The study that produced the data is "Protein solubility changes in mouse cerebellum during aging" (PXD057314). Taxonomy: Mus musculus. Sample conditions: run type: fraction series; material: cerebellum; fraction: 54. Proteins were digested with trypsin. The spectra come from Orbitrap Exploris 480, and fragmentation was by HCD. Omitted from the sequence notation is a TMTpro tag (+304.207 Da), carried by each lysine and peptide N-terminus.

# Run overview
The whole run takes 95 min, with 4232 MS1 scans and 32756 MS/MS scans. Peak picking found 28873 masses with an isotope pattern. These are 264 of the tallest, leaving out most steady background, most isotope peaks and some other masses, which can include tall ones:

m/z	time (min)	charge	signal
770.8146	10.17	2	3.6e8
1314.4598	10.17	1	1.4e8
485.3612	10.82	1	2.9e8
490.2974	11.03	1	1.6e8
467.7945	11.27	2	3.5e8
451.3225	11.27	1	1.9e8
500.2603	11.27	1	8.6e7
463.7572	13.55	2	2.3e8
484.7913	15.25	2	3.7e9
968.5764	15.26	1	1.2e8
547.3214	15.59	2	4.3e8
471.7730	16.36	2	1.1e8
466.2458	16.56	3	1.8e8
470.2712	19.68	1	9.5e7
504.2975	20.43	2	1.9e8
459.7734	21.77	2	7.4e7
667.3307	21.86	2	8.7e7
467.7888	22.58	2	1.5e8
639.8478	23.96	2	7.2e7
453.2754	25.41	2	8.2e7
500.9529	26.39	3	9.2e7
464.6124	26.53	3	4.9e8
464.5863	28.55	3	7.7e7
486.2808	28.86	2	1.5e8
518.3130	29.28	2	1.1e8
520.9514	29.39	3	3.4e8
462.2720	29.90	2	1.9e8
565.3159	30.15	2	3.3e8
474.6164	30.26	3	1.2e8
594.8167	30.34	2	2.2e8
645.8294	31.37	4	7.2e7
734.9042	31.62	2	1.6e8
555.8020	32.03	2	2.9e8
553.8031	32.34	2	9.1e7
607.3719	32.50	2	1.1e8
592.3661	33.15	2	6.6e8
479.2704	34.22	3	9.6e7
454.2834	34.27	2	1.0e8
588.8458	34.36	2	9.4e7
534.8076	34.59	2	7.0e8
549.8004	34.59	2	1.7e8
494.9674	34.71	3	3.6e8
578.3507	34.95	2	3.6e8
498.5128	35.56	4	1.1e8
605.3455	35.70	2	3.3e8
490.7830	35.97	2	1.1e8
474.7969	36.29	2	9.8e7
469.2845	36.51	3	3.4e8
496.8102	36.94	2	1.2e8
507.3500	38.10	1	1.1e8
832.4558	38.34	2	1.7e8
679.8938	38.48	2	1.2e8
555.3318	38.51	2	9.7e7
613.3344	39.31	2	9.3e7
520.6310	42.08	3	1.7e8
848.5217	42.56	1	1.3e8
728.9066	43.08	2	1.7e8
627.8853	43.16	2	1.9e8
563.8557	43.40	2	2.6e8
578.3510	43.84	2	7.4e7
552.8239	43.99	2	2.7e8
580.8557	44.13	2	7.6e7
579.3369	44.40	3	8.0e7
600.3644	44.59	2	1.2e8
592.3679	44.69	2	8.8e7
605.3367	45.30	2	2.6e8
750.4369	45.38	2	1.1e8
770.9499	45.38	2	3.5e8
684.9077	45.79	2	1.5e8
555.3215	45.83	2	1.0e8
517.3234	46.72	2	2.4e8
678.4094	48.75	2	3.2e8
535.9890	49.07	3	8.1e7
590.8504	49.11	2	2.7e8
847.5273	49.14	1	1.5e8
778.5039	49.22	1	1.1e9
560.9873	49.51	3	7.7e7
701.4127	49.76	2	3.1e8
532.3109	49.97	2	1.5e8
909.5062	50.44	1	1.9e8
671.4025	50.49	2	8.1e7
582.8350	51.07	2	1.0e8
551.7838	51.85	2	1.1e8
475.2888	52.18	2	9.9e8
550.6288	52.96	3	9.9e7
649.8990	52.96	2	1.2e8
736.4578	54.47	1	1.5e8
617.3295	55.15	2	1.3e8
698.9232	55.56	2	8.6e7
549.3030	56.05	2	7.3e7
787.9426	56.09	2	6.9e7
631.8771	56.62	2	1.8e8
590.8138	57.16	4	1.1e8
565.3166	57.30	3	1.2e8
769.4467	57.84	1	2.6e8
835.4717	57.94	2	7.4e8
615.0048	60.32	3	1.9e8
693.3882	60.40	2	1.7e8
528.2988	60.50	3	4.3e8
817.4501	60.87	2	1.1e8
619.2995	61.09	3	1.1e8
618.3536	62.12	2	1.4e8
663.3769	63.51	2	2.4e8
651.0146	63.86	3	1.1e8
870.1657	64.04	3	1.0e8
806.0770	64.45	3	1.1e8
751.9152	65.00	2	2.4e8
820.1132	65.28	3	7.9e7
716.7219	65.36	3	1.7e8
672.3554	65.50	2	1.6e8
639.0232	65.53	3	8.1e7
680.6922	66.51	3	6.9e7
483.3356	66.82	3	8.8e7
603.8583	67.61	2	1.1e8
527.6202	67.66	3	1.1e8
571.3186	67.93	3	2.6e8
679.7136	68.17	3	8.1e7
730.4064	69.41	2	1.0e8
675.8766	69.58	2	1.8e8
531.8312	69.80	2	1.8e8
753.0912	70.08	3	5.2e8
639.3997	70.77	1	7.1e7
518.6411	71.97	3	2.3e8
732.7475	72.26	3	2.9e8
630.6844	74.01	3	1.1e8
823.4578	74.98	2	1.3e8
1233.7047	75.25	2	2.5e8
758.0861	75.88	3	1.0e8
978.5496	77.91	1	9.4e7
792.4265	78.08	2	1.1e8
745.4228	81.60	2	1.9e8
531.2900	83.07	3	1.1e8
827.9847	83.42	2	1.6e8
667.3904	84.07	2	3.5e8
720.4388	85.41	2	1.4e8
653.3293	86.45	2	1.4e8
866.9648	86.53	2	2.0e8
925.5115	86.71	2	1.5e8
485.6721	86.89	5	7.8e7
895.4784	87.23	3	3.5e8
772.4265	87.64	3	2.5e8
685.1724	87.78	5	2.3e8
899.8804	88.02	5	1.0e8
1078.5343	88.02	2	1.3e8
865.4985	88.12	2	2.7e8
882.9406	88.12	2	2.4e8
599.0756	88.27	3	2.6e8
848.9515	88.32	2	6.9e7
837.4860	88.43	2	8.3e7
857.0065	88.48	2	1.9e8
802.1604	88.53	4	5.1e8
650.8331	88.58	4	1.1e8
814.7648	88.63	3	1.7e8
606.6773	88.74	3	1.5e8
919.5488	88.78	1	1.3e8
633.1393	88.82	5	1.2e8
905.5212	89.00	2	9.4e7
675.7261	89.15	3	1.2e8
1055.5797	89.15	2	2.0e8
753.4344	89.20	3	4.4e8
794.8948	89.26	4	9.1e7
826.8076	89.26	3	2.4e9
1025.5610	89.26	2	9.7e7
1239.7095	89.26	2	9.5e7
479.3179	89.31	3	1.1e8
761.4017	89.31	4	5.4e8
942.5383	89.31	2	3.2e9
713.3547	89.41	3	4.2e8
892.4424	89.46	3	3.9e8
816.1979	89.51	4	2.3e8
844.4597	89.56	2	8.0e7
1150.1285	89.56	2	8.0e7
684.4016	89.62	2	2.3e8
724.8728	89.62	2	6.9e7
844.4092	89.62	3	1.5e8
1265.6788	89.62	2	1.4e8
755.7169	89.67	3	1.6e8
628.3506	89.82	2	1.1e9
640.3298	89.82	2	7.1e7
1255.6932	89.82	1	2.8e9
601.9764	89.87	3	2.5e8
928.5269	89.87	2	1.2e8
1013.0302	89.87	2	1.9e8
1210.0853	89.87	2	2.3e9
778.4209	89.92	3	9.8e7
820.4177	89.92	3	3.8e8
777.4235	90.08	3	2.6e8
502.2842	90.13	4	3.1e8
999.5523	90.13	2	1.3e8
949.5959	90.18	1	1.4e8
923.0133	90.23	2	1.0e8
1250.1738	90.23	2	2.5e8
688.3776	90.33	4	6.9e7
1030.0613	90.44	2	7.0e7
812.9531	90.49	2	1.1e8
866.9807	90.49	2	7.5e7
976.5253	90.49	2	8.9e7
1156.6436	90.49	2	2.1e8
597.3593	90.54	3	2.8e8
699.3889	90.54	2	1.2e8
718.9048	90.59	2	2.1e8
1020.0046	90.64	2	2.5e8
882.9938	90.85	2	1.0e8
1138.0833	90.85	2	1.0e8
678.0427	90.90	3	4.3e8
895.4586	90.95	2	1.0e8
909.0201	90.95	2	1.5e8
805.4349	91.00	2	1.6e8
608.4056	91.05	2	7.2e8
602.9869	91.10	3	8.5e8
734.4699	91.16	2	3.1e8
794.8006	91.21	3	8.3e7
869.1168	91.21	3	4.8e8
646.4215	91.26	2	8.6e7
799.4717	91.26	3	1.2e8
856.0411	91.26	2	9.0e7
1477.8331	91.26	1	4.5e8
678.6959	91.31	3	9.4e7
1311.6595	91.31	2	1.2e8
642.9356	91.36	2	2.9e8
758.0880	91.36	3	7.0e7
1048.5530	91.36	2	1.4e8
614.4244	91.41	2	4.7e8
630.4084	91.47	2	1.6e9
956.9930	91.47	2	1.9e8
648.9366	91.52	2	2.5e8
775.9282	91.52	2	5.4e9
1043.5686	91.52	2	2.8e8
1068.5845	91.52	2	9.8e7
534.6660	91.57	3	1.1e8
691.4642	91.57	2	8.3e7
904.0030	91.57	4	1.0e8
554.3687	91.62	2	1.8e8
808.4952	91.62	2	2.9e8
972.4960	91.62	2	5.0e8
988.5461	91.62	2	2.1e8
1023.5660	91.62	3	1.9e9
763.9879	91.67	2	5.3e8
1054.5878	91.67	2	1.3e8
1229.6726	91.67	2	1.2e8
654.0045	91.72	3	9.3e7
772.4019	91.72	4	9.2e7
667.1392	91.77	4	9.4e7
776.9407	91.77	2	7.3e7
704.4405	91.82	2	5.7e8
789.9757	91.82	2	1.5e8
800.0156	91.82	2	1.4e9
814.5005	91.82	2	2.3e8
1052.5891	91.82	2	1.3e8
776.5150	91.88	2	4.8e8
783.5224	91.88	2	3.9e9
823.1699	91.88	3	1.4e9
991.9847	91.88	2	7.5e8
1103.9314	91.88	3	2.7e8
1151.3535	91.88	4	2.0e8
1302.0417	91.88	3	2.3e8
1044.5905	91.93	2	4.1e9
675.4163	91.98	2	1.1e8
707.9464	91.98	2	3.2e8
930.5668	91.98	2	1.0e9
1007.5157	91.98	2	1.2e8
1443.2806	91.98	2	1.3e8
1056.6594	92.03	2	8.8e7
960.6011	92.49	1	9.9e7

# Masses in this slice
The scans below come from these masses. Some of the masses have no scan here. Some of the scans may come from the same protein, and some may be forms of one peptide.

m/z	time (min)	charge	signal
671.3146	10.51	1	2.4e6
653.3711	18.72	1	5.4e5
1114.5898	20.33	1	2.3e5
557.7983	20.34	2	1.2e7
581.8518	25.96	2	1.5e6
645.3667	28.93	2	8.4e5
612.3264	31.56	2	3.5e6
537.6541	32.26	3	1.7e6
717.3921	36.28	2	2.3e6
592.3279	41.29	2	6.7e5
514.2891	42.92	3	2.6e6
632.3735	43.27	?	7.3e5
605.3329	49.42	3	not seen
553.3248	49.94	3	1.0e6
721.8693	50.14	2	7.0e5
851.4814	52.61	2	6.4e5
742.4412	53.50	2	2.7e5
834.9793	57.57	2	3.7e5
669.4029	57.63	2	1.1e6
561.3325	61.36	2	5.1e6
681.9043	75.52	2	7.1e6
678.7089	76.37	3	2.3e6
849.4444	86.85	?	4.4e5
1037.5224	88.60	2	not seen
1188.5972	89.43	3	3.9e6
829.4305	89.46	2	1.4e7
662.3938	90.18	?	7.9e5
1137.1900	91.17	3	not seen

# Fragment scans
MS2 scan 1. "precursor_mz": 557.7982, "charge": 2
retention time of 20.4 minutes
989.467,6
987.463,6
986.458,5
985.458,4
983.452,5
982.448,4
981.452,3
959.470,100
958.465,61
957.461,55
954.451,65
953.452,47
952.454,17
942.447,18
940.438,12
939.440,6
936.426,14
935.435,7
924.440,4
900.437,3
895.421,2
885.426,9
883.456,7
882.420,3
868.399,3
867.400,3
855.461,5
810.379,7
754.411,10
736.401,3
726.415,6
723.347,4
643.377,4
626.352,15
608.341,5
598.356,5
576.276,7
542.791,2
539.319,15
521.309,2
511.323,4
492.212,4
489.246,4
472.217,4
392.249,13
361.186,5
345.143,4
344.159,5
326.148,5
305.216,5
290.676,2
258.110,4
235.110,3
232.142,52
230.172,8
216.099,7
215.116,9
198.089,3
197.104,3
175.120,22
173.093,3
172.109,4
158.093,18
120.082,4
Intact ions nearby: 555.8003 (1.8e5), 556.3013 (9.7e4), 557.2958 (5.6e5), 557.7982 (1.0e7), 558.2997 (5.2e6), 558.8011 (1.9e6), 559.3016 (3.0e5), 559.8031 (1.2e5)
Top candidate: SFSQEGR (near certain, 99%)
Source protein: RNA-binding protein Ro60 (RO60, O08848) (or a close relative)
Fragment matches:
175.120 y1 +R
232.142 y2 +G
361.186 y3 +E
489.246 y4 +Q
576.276 y5 +S
723.347 y6 +F
392.249 b1 +S
539.319 b2 +F
626.352 b3 +S
754.411 b4 +Q
883.456 b5 +E
158.093 y1-NH3
215.116 y2-NH3
344.159 y3-NH3
472.217 y4-NH3
521.309 b2-H2O
608.341 b3-H2O
736.401 b4-H2O
511.323 a2
598.356 a3
726.415 a4
855.461 a5
345.143 internal SQE
492.212 internal FSQE
120.082 immonium F
305.216 tag ion

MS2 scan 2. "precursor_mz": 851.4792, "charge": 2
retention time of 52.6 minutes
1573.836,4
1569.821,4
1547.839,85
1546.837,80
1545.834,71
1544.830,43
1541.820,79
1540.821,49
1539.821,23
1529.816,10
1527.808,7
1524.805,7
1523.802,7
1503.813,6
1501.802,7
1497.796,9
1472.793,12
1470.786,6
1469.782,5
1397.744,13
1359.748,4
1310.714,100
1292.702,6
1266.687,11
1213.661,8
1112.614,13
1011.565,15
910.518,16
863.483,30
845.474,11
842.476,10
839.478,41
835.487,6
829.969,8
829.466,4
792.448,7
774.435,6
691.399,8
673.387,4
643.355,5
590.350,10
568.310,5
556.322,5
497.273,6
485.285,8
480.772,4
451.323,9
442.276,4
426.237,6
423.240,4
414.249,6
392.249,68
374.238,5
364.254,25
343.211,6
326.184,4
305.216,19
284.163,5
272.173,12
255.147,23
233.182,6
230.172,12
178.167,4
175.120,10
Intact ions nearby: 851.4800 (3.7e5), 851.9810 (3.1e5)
Top candidate: SPTTTAPVSAAAAPR (near certain, 99%)
Source protein: ETS-related transcription factor Elf-2 (Elf2, Q9JHC9)
Fragment matches:
175.120 y1 +R
272.173 y2 +P
343.211 y3 +A
414.249 y4 +A
485.285 y5 +A
556.322 y6 +A
643.355 y7 +S
839.478 y9 +PV
910.518 y10 +A
1011.565 y11 +T
1112.614 y12 +T
1213.661 y13 +T
1310.714 y14 +P
392.249 b1 +S
590.350 b3 +PT
691.399 b4 +T
792.448 b5 +T
863.483 b6 +A
1359.748 b12
255.147 y2-NH3
326.184 y3-NH3
1292.702 y14-H2O
673.387 b4-H2O
774.435 b5-H2O
845.474 b6-H2O
364.254 a1
835.487 a6
842.476 precursor-H2O 2+
284.163 internal PVS
426.237 internal PVSAA
497.273 internal PVSAAA
305.216 tag ion

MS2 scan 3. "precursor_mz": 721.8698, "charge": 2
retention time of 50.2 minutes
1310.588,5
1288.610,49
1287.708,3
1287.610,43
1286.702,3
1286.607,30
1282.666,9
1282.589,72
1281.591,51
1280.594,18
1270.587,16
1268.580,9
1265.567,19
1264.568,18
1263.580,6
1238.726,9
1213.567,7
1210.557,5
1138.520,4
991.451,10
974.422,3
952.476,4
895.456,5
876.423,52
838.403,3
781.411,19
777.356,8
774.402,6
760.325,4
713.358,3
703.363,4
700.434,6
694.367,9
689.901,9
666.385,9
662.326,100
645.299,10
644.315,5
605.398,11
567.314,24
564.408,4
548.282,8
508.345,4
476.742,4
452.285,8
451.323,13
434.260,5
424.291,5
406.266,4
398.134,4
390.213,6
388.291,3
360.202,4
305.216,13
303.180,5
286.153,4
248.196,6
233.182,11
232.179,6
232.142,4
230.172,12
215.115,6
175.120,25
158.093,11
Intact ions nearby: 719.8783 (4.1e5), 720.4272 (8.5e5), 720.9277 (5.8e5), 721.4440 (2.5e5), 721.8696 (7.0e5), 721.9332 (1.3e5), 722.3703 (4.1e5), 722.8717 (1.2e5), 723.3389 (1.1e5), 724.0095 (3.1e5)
Top candidate: FDVDNGTSAGR (near certain, 99%)
Source protein: 3',5'-cyclic-AMP phosphodiesterase 4D (Pde4d, Q01063)
Fragment matches:
175.120 y1 +R
232.142 y2 +G
303.180 y3 +A
390.213 y4 +S
548.282 y6 +GT
662.326 y7 +N
777.356 y8 +D
876.423 y9 +V
991.451 y10 +D
452.285 b1 +F
567.314 b2 +D
666.385 b3 +V
781.411 b4 +D
895.456 b5 +N
952.476 b6 +G
158.093 y1-NH3
215.115 y2-NH3
286.153 y3-NH3
644.315 y7-H2O
645.299 y7-NH3
760.325 y8-NH3
974.422 y10-NH3
424.291 a1
713.358 precursor-NH3 2+
305.216 tag ion

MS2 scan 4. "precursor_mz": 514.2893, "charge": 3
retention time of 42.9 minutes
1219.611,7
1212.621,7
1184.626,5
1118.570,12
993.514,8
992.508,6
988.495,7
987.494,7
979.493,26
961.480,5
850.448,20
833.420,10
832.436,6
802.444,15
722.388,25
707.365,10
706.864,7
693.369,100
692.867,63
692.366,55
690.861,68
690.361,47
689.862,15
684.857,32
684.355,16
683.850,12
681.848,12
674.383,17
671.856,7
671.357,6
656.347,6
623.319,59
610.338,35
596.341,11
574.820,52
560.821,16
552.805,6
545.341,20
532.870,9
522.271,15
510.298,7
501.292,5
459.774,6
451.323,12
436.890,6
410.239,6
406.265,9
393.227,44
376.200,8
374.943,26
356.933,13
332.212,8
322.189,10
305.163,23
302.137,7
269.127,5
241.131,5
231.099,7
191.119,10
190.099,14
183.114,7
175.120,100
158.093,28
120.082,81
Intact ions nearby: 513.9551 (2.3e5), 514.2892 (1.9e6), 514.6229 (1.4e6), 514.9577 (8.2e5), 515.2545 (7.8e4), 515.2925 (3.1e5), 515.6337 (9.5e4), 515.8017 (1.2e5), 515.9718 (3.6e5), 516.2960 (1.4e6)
Top candidate: TREQVTEAFR (near certain, 99%)
Source protein: Kinase (Itpkb, B2RXC2)
Fragment matches:
175.120 y1 +R
322.189 y2 +F
393.227 y3 +A
522.271 y4 +E
623.319 y5 +T
722.388 y6 +V
850.448 y7 +Q
979.493 y8 +E
406.265 b1 +T
410.239 b4 2+ +REQ
459.774 b5 2+ +V
510.298 b6 2+ +T
574.820 b7 2+ +E
610.338 b8 2+ +A
158.093 y1-NH3
305.163 y2-NH3
376.200 y3-NH3
832.436 y7-H2O
833.420 y7-NH3
961.480 y8-H2O
1118.570 y9-NH3
545.341 b2-NH3
674.383 b3-NH3
802.444 b4-NH3
501.292 b6-H2O 2+
231.099 internal TE
302.137 internal TEA
120.082 immonium F

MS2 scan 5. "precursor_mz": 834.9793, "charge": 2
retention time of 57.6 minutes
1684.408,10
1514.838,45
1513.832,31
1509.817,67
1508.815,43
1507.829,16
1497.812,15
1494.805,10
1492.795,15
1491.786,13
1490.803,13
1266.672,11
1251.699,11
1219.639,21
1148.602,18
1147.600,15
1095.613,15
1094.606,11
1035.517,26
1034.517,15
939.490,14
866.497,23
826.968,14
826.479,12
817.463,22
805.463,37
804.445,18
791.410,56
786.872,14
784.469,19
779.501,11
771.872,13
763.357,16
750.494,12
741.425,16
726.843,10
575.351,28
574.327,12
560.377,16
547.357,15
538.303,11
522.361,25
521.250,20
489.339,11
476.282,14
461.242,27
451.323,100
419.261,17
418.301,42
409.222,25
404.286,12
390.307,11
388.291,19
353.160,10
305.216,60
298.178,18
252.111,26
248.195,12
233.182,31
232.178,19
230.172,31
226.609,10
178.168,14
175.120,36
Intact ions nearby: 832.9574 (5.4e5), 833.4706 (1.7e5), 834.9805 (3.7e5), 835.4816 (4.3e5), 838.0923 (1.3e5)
Top candidate: NGVSEENLAK (near certain, 99%)
Source protein: Syntaxin-binding protein 2 (Stxbp2, Q64324)
Fragment matches:
451.323 y1 +K
522.361 y2 +A
1094.606 y7
419.261 b1 +N
476.282 b2 +G
575.351 b3 +V
1034.517 b7
1147.600 b8 +L
547.357 a3
305.216 tag ion
1095.613 y7 M+1
1148.602 b8 M+1

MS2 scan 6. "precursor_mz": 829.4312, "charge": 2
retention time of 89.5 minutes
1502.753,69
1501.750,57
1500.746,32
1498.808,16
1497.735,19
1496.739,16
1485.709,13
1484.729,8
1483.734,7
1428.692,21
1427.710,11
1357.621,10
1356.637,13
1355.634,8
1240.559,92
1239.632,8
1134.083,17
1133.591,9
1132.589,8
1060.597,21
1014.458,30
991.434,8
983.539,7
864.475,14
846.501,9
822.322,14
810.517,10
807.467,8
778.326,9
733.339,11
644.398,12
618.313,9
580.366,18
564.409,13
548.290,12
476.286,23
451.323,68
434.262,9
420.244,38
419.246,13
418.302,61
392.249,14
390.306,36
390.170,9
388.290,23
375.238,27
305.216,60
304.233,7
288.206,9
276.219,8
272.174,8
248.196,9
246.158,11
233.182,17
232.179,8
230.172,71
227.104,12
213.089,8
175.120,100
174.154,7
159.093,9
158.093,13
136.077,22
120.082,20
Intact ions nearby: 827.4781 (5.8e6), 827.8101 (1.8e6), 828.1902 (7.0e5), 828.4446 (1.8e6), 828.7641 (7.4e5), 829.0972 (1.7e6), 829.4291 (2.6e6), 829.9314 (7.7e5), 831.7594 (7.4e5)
Top candidate: LPEYSSEEIMR (near certain, 99%)
Source protein: E3 ubiquitin-protein ligase HECTD1 (Hectd1, Q69ZR2)
Fragment matches:
175.120 y1 +R
419.246 y3 +IM
548.290 y4 +E
1014.458 y8
1240.559 y10 +PE
418.302 b1 +L
644.398 b3 +PE
807.467 b4 +Y
1483.734 b10
158.093 y1-NH3
390.306 a1
390.170 internal PEY
136.077 immonium Y
305.216 tag ion
1484.729 b10 M+1

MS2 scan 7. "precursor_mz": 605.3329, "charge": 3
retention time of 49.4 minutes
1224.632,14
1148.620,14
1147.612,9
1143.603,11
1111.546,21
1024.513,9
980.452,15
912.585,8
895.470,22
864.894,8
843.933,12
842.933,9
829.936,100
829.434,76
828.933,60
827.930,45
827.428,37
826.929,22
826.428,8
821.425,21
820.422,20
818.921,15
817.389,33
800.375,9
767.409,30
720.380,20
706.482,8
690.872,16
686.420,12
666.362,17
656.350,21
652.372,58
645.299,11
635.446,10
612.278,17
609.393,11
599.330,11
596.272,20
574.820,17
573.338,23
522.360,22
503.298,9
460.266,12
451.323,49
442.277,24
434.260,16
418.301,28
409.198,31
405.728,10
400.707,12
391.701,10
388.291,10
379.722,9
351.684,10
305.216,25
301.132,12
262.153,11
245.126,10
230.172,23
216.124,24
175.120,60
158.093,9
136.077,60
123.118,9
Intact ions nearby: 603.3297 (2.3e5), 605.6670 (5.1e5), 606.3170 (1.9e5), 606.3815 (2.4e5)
Top candidate: ERISEQTYQLSR (near certain, 99%)
Source protein: Syntaxin-binding protein 1 (Stxbp1, O08599)
Fragment matches:
175.120 y1 +R
262.153 y2 +S
503.298 y4 +QL
666.362 y5 +Y
767.409 y6 +T
895.470 y7 +Q
1024.513 y8 +E
1111.546 y9 +S
1224.632 y10 +I
690.872 y11 2+ +R
434.260 b1 +E
460.266 b5 2+
1148.620 b7 +QT
574.820 b7 2+
656.350 b8 2+ +Y
720.380 b9 2+ +Q
158.093 y1-NH3
245.126 y2-NH3
573.338 b2-NH3
686.420 b3-NH3
599.330 precursor-H2O 3+
136.077 immonium Y
305.216 tag ion

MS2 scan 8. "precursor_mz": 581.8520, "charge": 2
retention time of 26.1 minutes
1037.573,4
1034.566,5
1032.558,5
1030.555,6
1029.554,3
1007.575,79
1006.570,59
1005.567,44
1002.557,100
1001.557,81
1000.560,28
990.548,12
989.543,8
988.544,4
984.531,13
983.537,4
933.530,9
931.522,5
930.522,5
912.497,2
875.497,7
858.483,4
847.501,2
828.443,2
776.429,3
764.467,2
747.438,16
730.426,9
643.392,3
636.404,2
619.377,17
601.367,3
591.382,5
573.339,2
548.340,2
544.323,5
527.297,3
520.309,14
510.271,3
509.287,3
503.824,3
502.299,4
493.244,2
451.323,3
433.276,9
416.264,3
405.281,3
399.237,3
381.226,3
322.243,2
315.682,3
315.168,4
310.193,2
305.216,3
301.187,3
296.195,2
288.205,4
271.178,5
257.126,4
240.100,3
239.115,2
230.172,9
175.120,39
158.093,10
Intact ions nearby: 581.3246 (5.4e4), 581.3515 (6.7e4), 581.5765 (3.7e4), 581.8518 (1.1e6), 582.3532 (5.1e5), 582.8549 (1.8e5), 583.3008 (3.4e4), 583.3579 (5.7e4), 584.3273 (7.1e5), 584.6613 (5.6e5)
Top candidate: QSVQQLR (near certain, 99%)
Source protein: Tyrosine-protein kinase Fer (Fer, P70451)
Fragment matches:
175.120 y1 +R
288.205 y2 +L
416.264 y3 +Q
544.323 y4 +Q
643.392 y5 +V
730.426 y6 +S
433.276 b1 +Q
520.309 b2 +S
619.377 b3 +V
747.438 b4 +Q
875.497 b5 +Q
158.093 y1-NH3
271.178 y2-NH3
399.237 y3-NH3
527.297 y4-NH3
502.299 b2-H2O
601.367 b3-H2O
405.281 a1
591.382 a3
847.501 a5
573.339 precursor-NH3 2+
315.168 internal SVQ
305.216 tag ion

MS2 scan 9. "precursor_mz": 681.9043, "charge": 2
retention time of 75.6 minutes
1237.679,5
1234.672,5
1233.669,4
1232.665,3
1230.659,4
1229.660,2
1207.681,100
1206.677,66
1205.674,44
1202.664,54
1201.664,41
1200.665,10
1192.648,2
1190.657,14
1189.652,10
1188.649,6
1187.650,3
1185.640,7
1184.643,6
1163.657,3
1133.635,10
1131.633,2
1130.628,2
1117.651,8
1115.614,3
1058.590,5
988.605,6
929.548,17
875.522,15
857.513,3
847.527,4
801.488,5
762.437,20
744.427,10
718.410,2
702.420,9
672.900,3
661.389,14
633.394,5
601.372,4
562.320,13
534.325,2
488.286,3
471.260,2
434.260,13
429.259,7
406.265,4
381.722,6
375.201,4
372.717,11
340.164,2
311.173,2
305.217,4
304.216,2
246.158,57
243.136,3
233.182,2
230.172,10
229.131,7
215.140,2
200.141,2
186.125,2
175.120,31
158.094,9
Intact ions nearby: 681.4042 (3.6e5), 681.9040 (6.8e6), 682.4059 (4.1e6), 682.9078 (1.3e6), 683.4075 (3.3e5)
Top candidate: EQVTLLEAR (near certain, 99%)
Source protein: Coiled-coil and C2 domain-containing protein 1B (Cc2d1b, Q8BRN9)
Fragment matches:
175.120 y1 +R
246.158 y2 +A
375.201 y3 +E
488.286 y4 +L
601.372 y5 +L
702.420 y6 +T
801.488 y7 +V
929.548 y8 +Q
434.260 b1 +E
562.320 b2 +Q
661.389 b3 +V
762.437 b4 +T
875.522 b5 +L
988.605 b6 +L
1117.651 b7 +E
158.094 y1-NH3
229.131 y2-NH3
471.260 y4-NH3
744.427 b4-H2O
857.513 b5-H2O
406.265 a1
534.325 a2
633.394 a3
847.527 a5
672.900 precursor-H2O 2+
305.217 tag ion

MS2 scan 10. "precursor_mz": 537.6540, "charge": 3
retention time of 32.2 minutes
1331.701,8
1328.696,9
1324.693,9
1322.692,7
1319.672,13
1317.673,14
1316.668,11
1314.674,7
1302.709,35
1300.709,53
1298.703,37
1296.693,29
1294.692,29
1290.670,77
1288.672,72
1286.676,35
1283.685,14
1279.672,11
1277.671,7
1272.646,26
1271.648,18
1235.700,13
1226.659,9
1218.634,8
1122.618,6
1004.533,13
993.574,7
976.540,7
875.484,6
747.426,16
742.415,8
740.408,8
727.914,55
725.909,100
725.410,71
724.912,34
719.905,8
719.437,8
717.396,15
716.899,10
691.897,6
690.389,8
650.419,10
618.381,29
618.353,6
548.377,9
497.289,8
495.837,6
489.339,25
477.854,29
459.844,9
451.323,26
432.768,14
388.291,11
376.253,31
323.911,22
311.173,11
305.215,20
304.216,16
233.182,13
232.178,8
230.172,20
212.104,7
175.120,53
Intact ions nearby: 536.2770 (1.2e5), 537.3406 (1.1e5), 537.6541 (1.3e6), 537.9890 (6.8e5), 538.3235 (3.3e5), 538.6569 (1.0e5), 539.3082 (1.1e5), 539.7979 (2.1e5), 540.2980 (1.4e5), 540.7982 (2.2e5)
Top candidate: ALEEQEKR (near certain, 99%)
Source protein: ADP-ribosylation factor-like protein 13B (Arl13b, Q640N2)
Fragment matches:
175.120 y1 +R
304.216 y2 2+ +K
432.768 y4 2+ +QE
993.574 y5 +E
497.289 y5 2+
1122.618 y6 +E
1235.700 y7 +L
618.353 y7 2+
376.253 b1 +A
489.339 b2 +L
618.381 b3 +E
747.426 b4 +E
875.484 b5 +Q
1004.533 b6 +E
719.437 y3-NH3
976.540 y5-NH3
305.215 tag ion

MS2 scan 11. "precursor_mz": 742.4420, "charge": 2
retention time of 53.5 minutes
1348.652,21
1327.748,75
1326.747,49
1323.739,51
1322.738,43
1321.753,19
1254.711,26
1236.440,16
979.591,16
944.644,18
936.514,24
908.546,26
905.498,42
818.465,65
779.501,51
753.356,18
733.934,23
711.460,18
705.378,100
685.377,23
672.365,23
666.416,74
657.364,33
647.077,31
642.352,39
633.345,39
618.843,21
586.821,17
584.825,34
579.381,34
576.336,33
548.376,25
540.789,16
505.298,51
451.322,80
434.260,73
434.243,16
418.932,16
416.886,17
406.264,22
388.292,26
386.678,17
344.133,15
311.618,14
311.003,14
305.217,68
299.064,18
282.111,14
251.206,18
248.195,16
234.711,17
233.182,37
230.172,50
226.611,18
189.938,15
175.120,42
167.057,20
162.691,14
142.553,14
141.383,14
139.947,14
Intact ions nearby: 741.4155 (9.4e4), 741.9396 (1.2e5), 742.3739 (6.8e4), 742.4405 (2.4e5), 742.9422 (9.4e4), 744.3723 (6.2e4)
Top candidate: EAAELSQK (near certain, 99%)
Source protein: Arf-GAP with Rho-GAP domain, ANK repeat and PH domain-containing protein 3 (Arap3, Q8R5G7)
Fragment matches:
451.322 y1 +K
579.381 y2 +Q
666.416 y3 +S
779.501 y4 +L
908.546 y5 +E
979.591 y6 +A
434.260 b1 +E
505.298 b2 +A
576.336 b3 +A
705.378 b4 +E
818.465 b5 +L
905.498 b6 +S
406.264 a1
305.217 tag ion

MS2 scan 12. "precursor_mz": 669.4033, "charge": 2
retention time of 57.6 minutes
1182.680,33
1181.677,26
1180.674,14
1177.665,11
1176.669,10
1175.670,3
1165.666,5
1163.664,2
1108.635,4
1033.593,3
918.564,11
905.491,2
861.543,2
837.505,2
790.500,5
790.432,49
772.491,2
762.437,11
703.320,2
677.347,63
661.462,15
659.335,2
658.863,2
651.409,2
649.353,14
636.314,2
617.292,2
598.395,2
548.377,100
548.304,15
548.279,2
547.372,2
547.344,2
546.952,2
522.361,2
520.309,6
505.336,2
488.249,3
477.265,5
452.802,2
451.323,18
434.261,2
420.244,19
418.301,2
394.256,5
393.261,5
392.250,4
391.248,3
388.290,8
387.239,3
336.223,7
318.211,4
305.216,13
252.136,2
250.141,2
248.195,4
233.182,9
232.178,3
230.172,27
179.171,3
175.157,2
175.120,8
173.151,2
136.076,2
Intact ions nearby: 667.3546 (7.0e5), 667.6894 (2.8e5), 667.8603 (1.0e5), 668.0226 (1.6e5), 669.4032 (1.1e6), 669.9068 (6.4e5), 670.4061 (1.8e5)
Top candidate: DGAELPK (near certain, 99%)
Source protein: NF-kappa-B inhibitor-interacting Ras-like protein 2 (Nkiras2, Q9CR56)
Fragment matches:
451.323 y1 +K
548.377 y2 +P
661.462 y3 +L
790.500 y4 +E
861.543 y5 +A
918.564 y6 +G
420.244 b1 +D
477.265 b2 +G
548.304 b3 +A
677.347 b4 +E
790.432 b5 +L
772.491 y4-H2O
387.239 y4-NH3 2+
659.335 b4-H2O
392.250 a1
520.309 a3
649.353 a4
762.437 a5
305.216 tag ion

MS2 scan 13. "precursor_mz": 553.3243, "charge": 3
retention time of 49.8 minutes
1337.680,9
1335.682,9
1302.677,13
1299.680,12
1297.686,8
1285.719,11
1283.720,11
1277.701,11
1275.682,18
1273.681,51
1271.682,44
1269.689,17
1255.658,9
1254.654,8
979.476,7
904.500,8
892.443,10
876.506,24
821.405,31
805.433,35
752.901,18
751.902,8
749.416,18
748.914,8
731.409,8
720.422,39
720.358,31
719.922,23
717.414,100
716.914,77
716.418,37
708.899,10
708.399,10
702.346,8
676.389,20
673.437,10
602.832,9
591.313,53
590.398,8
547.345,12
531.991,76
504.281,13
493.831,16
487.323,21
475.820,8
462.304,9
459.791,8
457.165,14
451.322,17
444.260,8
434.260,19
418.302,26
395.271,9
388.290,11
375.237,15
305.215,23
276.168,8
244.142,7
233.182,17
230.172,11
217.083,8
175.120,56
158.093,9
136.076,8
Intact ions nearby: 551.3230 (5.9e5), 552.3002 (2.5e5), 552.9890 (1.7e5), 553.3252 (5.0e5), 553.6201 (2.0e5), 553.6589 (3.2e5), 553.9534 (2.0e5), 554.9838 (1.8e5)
Top candidate: ELEEVM(ox)KR (very likely, 90%)
Source protein: Splicing regulatory glutamine/lysine-rich protein 1 (Srek1, Q8BZX4)
Fragment matches:
175.120 y1 +R
434.260 b1 +E
547.345 b2 +L
676.389 b3 +E
805.433 b4 +E
904.500 b5 +V
158.093 y1-NH3
590.398 y2-NH3
876.506 a5
531.991 precursor-CH4SO 3+
305.215 tag ion

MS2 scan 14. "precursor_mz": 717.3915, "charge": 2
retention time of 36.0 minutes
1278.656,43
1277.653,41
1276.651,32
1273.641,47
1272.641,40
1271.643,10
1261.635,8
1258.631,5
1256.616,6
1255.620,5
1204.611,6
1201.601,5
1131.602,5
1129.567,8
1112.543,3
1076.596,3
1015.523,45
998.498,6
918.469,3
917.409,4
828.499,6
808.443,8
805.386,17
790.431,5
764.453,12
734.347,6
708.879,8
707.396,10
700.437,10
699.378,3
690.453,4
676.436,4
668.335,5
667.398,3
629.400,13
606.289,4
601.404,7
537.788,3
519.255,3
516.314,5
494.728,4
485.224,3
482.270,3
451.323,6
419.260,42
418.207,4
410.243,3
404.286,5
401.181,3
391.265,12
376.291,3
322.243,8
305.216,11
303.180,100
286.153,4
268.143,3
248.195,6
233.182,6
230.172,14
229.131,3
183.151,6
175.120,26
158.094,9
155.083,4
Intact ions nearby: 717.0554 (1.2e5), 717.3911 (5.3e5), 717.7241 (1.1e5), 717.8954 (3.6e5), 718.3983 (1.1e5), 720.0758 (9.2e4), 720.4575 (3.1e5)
Top candidate: NPIAQSTDGAR (near certain, 99%)
Source protein: F-box/SPRY domain-containing protein 1 (Fbxo45, Q8K3B1)
Fragment matches:
175.120 y1 +R
303.180 y3 +GA
418.207 y4 +D
519.255 y5 +T
606.289 y6 +S
734.347 y7 +Q
805.386 y8 +A
918.469 y9 +I
1015.523 y10 +P
419.260 b1 +N
516.314 b2 +P
629.400 b3 +I
700.437 b4 +A
828.499 b5 +Q
1131.602 b8 +STD
158.094 y1-NH3
229.131 y2-NH3
286.153 y3-NH3
401.181 y4-NH3
998.498 y10-NH3
391.265 a1
601.404 a3
708.879 precursor-NH3 2+
410.243 internal PIAQ
305.216 tag ion
Further peaks fit a co-eluting peptide: VSSETHQGPGTPESK, 3+, precursor 717.06. Ions: y1 451.323, y3 667.398, b4 707.396, y4 764.453, b5 808.443, y8 1076.596

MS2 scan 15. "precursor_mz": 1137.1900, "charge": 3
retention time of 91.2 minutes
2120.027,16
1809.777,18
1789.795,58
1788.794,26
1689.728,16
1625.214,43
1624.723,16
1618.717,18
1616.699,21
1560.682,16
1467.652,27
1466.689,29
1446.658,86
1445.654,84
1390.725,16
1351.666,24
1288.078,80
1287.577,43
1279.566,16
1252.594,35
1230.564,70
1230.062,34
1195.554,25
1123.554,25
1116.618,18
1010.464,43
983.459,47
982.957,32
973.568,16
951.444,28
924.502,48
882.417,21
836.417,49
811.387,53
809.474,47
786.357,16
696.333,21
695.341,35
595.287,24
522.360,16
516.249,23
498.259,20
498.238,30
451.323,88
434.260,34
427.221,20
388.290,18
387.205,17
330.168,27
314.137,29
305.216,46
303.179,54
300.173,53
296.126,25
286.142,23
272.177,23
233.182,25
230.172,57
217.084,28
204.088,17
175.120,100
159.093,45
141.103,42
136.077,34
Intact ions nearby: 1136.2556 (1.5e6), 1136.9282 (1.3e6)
Top candidate: ETWDDRWVNDVEDSYGQQWTYEQR (near certain, 99%)
Source protein: Sodium/potassium-transporting ATPase subunit alpha-1 (Atp1a1, Q8VDN2)
Fragment matches:
175.120 y1 +R
303.179 y2 +Q
595.287 y4 +YE
696.333 y5 +T
882.417 y6 +W
1195.554 y9 +GQQ
1445.654 y11 +SY
1560.682 y12 +D
1689.728 y13 +E
1788.794 y14 +V
1230.062 y19 2+
1287.577 y20 2+ +D
434.260 b1 +E
836.417 b4 +TWD
951.444 b5 +D
811.387 b10 2+
982.957 b13 2+ +VED
136.077 immonium Y
159.093 immonium W
305.216 tag ion
983.459 b13 2+ M+1
1230.564 y19 2+ M+1
1288.078 y20 2+ M+1
1446.658 y11 M+1

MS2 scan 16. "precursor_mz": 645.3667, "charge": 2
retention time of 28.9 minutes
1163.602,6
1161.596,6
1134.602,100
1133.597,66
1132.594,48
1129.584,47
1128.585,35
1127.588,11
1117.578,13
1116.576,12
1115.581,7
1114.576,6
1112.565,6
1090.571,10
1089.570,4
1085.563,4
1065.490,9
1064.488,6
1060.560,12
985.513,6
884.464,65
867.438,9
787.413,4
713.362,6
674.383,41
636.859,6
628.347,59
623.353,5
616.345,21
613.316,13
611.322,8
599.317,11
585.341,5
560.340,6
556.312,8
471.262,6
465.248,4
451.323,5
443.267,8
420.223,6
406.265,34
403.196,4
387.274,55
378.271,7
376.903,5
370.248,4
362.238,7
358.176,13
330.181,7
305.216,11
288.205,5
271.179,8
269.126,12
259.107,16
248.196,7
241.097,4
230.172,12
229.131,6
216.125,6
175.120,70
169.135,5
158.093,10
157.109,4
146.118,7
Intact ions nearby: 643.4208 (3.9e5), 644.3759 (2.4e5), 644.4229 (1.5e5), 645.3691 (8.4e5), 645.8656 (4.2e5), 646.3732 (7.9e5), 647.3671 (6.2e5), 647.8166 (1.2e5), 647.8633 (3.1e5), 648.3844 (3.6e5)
Top candidate: TPGNPVSSAR (near certain, 99%)
Source protein: CLIP-associating protein 2 (Clasp2, Q8BRT1)
Fragment matches:
175.120 y1 +R
420.223 y4 +SSA
616.345 y6 +PV
787.413 y8 +GN
884.464 y9 +P
406.265 b1 +T
560.340 b3 +PG
674.383 b4 +N
157.109 y1-H2O
158.093 y1-NH3
229.131 y2-NH3
403.196 y4-NH3
599.317 y6-NH3
713.362 y7-NH3
867.438 y9-NH3
378.271 a1
269.126 internal PGN
465.248 internal PGNPV
305.216 tag ion

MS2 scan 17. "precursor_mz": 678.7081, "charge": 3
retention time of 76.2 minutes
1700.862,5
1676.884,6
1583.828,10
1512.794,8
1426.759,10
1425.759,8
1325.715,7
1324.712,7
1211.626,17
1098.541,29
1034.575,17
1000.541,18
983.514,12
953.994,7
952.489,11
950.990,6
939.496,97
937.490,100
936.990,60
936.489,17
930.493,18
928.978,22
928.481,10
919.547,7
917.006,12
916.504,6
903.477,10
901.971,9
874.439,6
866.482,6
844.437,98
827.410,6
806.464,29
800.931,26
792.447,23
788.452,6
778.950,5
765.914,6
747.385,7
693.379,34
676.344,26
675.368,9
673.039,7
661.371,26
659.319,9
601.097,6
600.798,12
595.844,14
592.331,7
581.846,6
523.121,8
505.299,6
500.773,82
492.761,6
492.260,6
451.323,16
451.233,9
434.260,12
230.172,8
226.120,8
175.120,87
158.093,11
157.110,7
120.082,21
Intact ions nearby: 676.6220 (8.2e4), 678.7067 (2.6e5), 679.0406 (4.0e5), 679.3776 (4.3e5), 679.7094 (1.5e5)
Top candidate: EASTLIDRPAPQFER (near certain, 99%)
Source protein: Band 4.1-like protein 2 (Epb41l2, O70318)
Fragment matches:
175.120 y1 +R
451.233 y3 +FE
226.120 y3 2+
676.344 y5 +PQ
747.385 y6 +A
844.437 y7 +P
1000.541 y8 +R
500.773 y8 2+
800.931 y14 2+
434.260 b1 +E
505.299 b2 +A
592.331 b3 +S
693.379 b4 +T
806.464 b5 +L
919.547 b6 +I
1034.575 b7 +D
595.844 b8 2+ +R
792.447 b12 2+
930.493 b14 2+ +FE
157.110 y1-H2O
158.093 y1-NH3
659.319 y5-NH3
827.410 y7-NH3
983.514 y8-NH3
492.260 y8-NH3 2+
1098.541 y9-NH3
1211.626 y10-NH3
1324.712 y11-NH3
1425.759 y12-NH3
1512.794 y13-NH3
1583.828 y14-NH3
675.368 b4-H2O
788.452 b5-H2O
673.039 precursor-NH3 3+
120.082 immonium F
492.761 y8-NH3 2+ M+1
1325.715 y11-NH3 M+1
1426.759 y12-NH3 M+1

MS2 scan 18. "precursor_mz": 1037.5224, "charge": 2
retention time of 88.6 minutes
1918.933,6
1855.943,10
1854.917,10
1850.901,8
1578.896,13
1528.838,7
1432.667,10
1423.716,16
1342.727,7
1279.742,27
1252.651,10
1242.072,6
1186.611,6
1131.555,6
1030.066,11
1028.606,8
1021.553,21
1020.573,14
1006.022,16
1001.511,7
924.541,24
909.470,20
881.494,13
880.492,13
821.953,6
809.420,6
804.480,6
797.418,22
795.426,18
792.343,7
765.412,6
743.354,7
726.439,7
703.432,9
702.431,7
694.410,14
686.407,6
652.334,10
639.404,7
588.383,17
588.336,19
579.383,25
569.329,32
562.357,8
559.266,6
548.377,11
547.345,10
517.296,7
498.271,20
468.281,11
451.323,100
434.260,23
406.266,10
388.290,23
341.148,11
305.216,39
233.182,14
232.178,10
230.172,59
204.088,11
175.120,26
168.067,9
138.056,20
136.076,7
Top candidate: EM(ox)APNMAEWDQK (very likely, 95%)
Source protein: Isobutyryl-CoA dehydrogenase, mitochondrial (Acad8, Q9D7B6)
Fragment matches:
451.323 y1 +K
579.383 y2 +Q
694.410 y3 +D
880.492 y4 +W
434.260 b1 +E
652.334 b3 +M(ox)A
562.357 y2-NH3
517.296 b2-CH4SO
588.336 b3-CH4SO
1001.511 b7-CH4SO
406.266 a1
305.216 tag ion
881.494 y4 M+1

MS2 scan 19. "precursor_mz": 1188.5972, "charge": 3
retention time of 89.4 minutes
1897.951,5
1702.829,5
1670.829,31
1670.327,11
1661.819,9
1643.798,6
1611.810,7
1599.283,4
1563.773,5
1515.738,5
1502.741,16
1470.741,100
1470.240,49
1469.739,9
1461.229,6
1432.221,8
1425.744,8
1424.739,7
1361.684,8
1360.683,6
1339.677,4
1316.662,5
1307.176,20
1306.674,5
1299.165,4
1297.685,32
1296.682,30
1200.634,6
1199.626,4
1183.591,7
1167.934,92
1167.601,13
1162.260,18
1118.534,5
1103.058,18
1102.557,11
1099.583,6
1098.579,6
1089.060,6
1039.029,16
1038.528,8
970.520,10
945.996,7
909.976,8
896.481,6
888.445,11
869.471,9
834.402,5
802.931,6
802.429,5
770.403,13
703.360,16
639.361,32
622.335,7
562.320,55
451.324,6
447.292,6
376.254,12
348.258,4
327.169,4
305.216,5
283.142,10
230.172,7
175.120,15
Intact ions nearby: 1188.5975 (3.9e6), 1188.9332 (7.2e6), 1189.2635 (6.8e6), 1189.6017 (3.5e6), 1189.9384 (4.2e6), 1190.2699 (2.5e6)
Top candidate: AADGPGDRFIIGESQAGEQPTQTVMPGQVM(ox)R (very likely, 85%)
Source protein: Gephyrin (Gphn, Q8BUV3)
Fragment matches:
175.120 y1 +R
703.360 y6
834.402 y7 +M
1360.683 y12
376.254 b1 +A
447.292 b2 +A
562.320 b3 +D
888.445 b7
802.429 b13 2+
909.976 b15 2+ +SQ
1038.528 b18 2+ +AGE
1102.557 b19 2+ +Q
639.361 y6-CH4SO
770.403 y7-CH4SO
869.471 y8-CH4SO
970.520 y9-CH4SO
1098.579 y10-CH4SO
1199.626 y11-CH4SO
1296.682 y12-CH4SO
1424.739 y13-CH4SO
1470.741 y13-H2O
1563.773 b28-NH3 2+
348.258 a1
283.142 internal PGQ
327.169 internal QPT
305.216 tag ion
802.931 b13 2+ M+1
1039.029 b18 2+ M+1
1099.583 y10-CH4SO M+1
1103.058 b19 2+ M+1
1200.634 y11-CH4SO M+1
1297.685 y12-CH4SO M+1
1361.684 y12 M+1
1425.744 y13-CH4SO M+1

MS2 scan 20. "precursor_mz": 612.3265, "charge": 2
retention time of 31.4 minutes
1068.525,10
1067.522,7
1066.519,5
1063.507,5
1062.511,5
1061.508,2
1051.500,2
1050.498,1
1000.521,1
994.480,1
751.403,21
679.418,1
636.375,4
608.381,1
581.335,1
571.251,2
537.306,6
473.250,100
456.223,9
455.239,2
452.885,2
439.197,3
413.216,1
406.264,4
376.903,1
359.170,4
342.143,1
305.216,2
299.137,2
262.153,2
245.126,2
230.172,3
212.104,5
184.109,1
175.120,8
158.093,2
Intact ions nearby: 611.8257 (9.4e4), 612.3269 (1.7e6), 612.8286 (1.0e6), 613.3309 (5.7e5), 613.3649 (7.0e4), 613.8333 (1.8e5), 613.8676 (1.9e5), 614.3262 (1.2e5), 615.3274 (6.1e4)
Top candidate: TMVDPNSR (near certain, 99%)
Source protein: Alpha-parvin (Parva, Q9EPC1)
Fragment matches:
175.120 y1 +R
262.153 y2 +S
473.250 y4 +PN
406.264 b1 +T
537.306 b2 +M
636.375 b3 +V
751.403 b4 +D
158.093 y1-NH3
245.126 y2-NH3
359.170 y3-NH3
455.239 y4-H2O
456.223 y4-NH3
571.251 y5-NH3
608.381 a3
184.109 internal PN-CO
212.104 internal PN
299.137 internal PNS
305.216 tag ion

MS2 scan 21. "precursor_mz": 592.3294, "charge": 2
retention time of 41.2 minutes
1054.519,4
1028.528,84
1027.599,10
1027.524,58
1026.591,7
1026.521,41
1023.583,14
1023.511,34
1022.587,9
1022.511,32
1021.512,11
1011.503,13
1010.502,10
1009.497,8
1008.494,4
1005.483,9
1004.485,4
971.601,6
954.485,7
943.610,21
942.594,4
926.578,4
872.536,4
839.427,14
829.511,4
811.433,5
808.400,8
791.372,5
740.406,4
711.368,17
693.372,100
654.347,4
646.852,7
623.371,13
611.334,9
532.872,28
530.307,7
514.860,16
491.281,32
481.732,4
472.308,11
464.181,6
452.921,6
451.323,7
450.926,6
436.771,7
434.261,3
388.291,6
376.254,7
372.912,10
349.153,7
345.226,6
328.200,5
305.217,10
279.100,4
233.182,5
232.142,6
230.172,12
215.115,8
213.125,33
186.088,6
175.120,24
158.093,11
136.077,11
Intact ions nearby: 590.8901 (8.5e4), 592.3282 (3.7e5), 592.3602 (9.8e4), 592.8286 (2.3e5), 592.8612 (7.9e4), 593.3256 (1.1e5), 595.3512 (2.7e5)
Top candidate: ADYGQLGR (near certain, 99%)
Source protein: Secretion-regulating guanine nucleotide exchange factor (Sergef, Q80YD6)
Fragment matches:
175.120 y1 +R
232.142 y2 +G
345.226 y3 +L
530.307 y5 +GQ
693.372 y6 +Y
808.400 y7 +D
376.254 b1 +A
491.281 b2 +D
654.347 b3 +Y
711.368 b4 +G
839.427 b5 +Q
158.093 y1-NH3
215.115 y2-NH3
328.200 y3-NH3
791.372 y7-NH3
811.433 a5
349.153 internal YGQ
464.181 internal DYGQ
136.077 immonium Y
305.217 tag ion

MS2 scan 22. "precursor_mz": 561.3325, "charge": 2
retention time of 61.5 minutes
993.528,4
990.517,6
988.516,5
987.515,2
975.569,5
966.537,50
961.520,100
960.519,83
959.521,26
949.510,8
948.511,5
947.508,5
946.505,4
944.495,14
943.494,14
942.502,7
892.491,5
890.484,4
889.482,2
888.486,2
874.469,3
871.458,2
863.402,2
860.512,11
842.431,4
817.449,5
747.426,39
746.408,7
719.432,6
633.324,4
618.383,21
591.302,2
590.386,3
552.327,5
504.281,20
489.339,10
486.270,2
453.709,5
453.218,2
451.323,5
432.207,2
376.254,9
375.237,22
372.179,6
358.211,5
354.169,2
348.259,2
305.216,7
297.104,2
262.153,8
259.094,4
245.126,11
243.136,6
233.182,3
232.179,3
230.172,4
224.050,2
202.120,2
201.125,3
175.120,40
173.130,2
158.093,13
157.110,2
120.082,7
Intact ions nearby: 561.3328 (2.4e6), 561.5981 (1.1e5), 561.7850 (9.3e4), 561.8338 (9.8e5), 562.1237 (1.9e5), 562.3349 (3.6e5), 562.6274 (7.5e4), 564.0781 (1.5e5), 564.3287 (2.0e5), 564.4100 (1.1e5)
Top candidate: ALEELSR (toss-up, 50%); or ALEEISR (toss-up, 50%)
Leucine and isoleucine cannot be told apart here.
Source protein: Short-chain specific acyl-CoA dehydrogenase, mitochondrial (Acads, Q07417) (or a close relative)
Fragment matches, taking the likeliest candidate:
175.120 y1 +R
262.153 y2 +S
375.237 y3 +L
504.281 y4 +E
633.324 y5 +E
746.408 y6 +L
376.254 b1 +A
489.339 b2 +L
618.383 b3 +E
747.426 b4 +E
860.512 b5 +L
157.110 y1-H2O
158.093 y1-NH3
245.126 y2-NH3
358.211 y3-NH3
486.270 y4-H2O
348.259 a1
590.386 a3
719.432 a4
552.327 precursor-H2O 2+
354.169 internal LEE-H2O
372.179 internal LEE
305.216 tag ion

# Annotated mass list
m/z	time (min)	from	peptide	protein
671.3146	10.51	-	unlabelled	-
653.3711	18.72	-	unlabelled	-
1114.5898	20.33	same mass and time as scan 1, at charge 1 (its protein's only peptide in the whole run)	SFSQEGR	RO60 (or a close relative) (rests on one peptide)
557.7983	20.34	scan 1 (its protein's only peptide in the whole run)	SFSQEGR	RO60 (or a close relative) (rests on one peptide)
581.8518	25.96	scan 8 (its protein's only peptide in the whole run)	QSVQQLR	Fer (rests on one peptide)
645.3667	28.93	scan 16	TPGNPVSSAR	Clasp2
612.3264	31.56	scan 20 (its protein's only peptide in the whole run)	TMVDPNSR	Parva (rests on one peptide)
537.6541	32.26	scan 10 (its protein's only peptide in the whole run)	ALEEQEKR	Arl13b (rests on one peptide)
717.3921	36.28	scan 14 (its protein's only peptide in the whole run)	NPIAQSTDGAR	Fbxo45 (rests on one peptide)
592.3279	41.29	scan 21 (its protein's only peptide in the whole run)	ADYGQLGR	Sergef (rests on one peptide)
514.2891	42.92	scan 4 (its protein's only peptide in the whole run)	TREQVTEAFR	Itpkb (rests on one peptide)
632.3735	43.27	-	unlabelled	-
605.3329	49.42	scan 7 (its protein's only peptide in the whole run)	ERISEQTYQLSR	Stxbp1 (rests on one peptide)
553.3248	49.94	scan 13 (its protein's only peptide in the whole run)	ELEEVM(ox)KR	Srek1 (rests on one peptide)
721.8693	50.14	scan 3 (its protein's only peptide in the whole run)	FDVDNGTSAGR	Pde4d (rests on one peptide)
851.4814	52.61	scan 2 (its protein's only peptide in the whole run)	SPTTTAPVSAAAAPR	Elf2 (rests on one peptide)
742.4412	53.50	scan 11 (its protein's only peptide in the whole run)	EAAELSQK	Arap3 (rests on one peptide)
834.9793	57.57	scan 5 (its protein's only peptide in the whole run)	NGVSEENLAK	Stxbp2 (rests on one peptide)
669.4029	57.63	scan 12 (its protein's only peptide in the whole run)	DGAELPK	Nkiras2 (rests on one peptide)
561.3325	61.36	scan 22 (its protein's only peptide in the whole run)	ALEELSR (I or L uncertain)	Acads (or a close relative) (rests on one peptide)
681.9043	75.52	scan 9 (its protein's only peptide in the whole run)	EQVTLLEAR	Cc2d1b (rests on one peptide)
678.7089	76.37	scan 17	EASTLIDRPAPQFER	Epb41l2
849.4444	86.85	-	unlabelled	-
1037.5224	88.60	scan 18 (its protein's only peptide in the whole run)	EM(ox)APNMAEWDQK	Acad8 (rests on one peptide)
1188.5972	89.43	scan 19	AADGPGDRFIIGESQAGEQPTQTVMPGQVM(ox)R	Gphn
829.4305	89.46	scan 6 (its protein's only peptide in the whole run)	LPEYSSEEIMR	Hectd1 (rests on one peptide)
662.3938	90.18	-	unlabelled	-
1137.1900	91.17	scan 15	ETWDDRWVNDVEDSYGQQWTYEQR	Atp1a1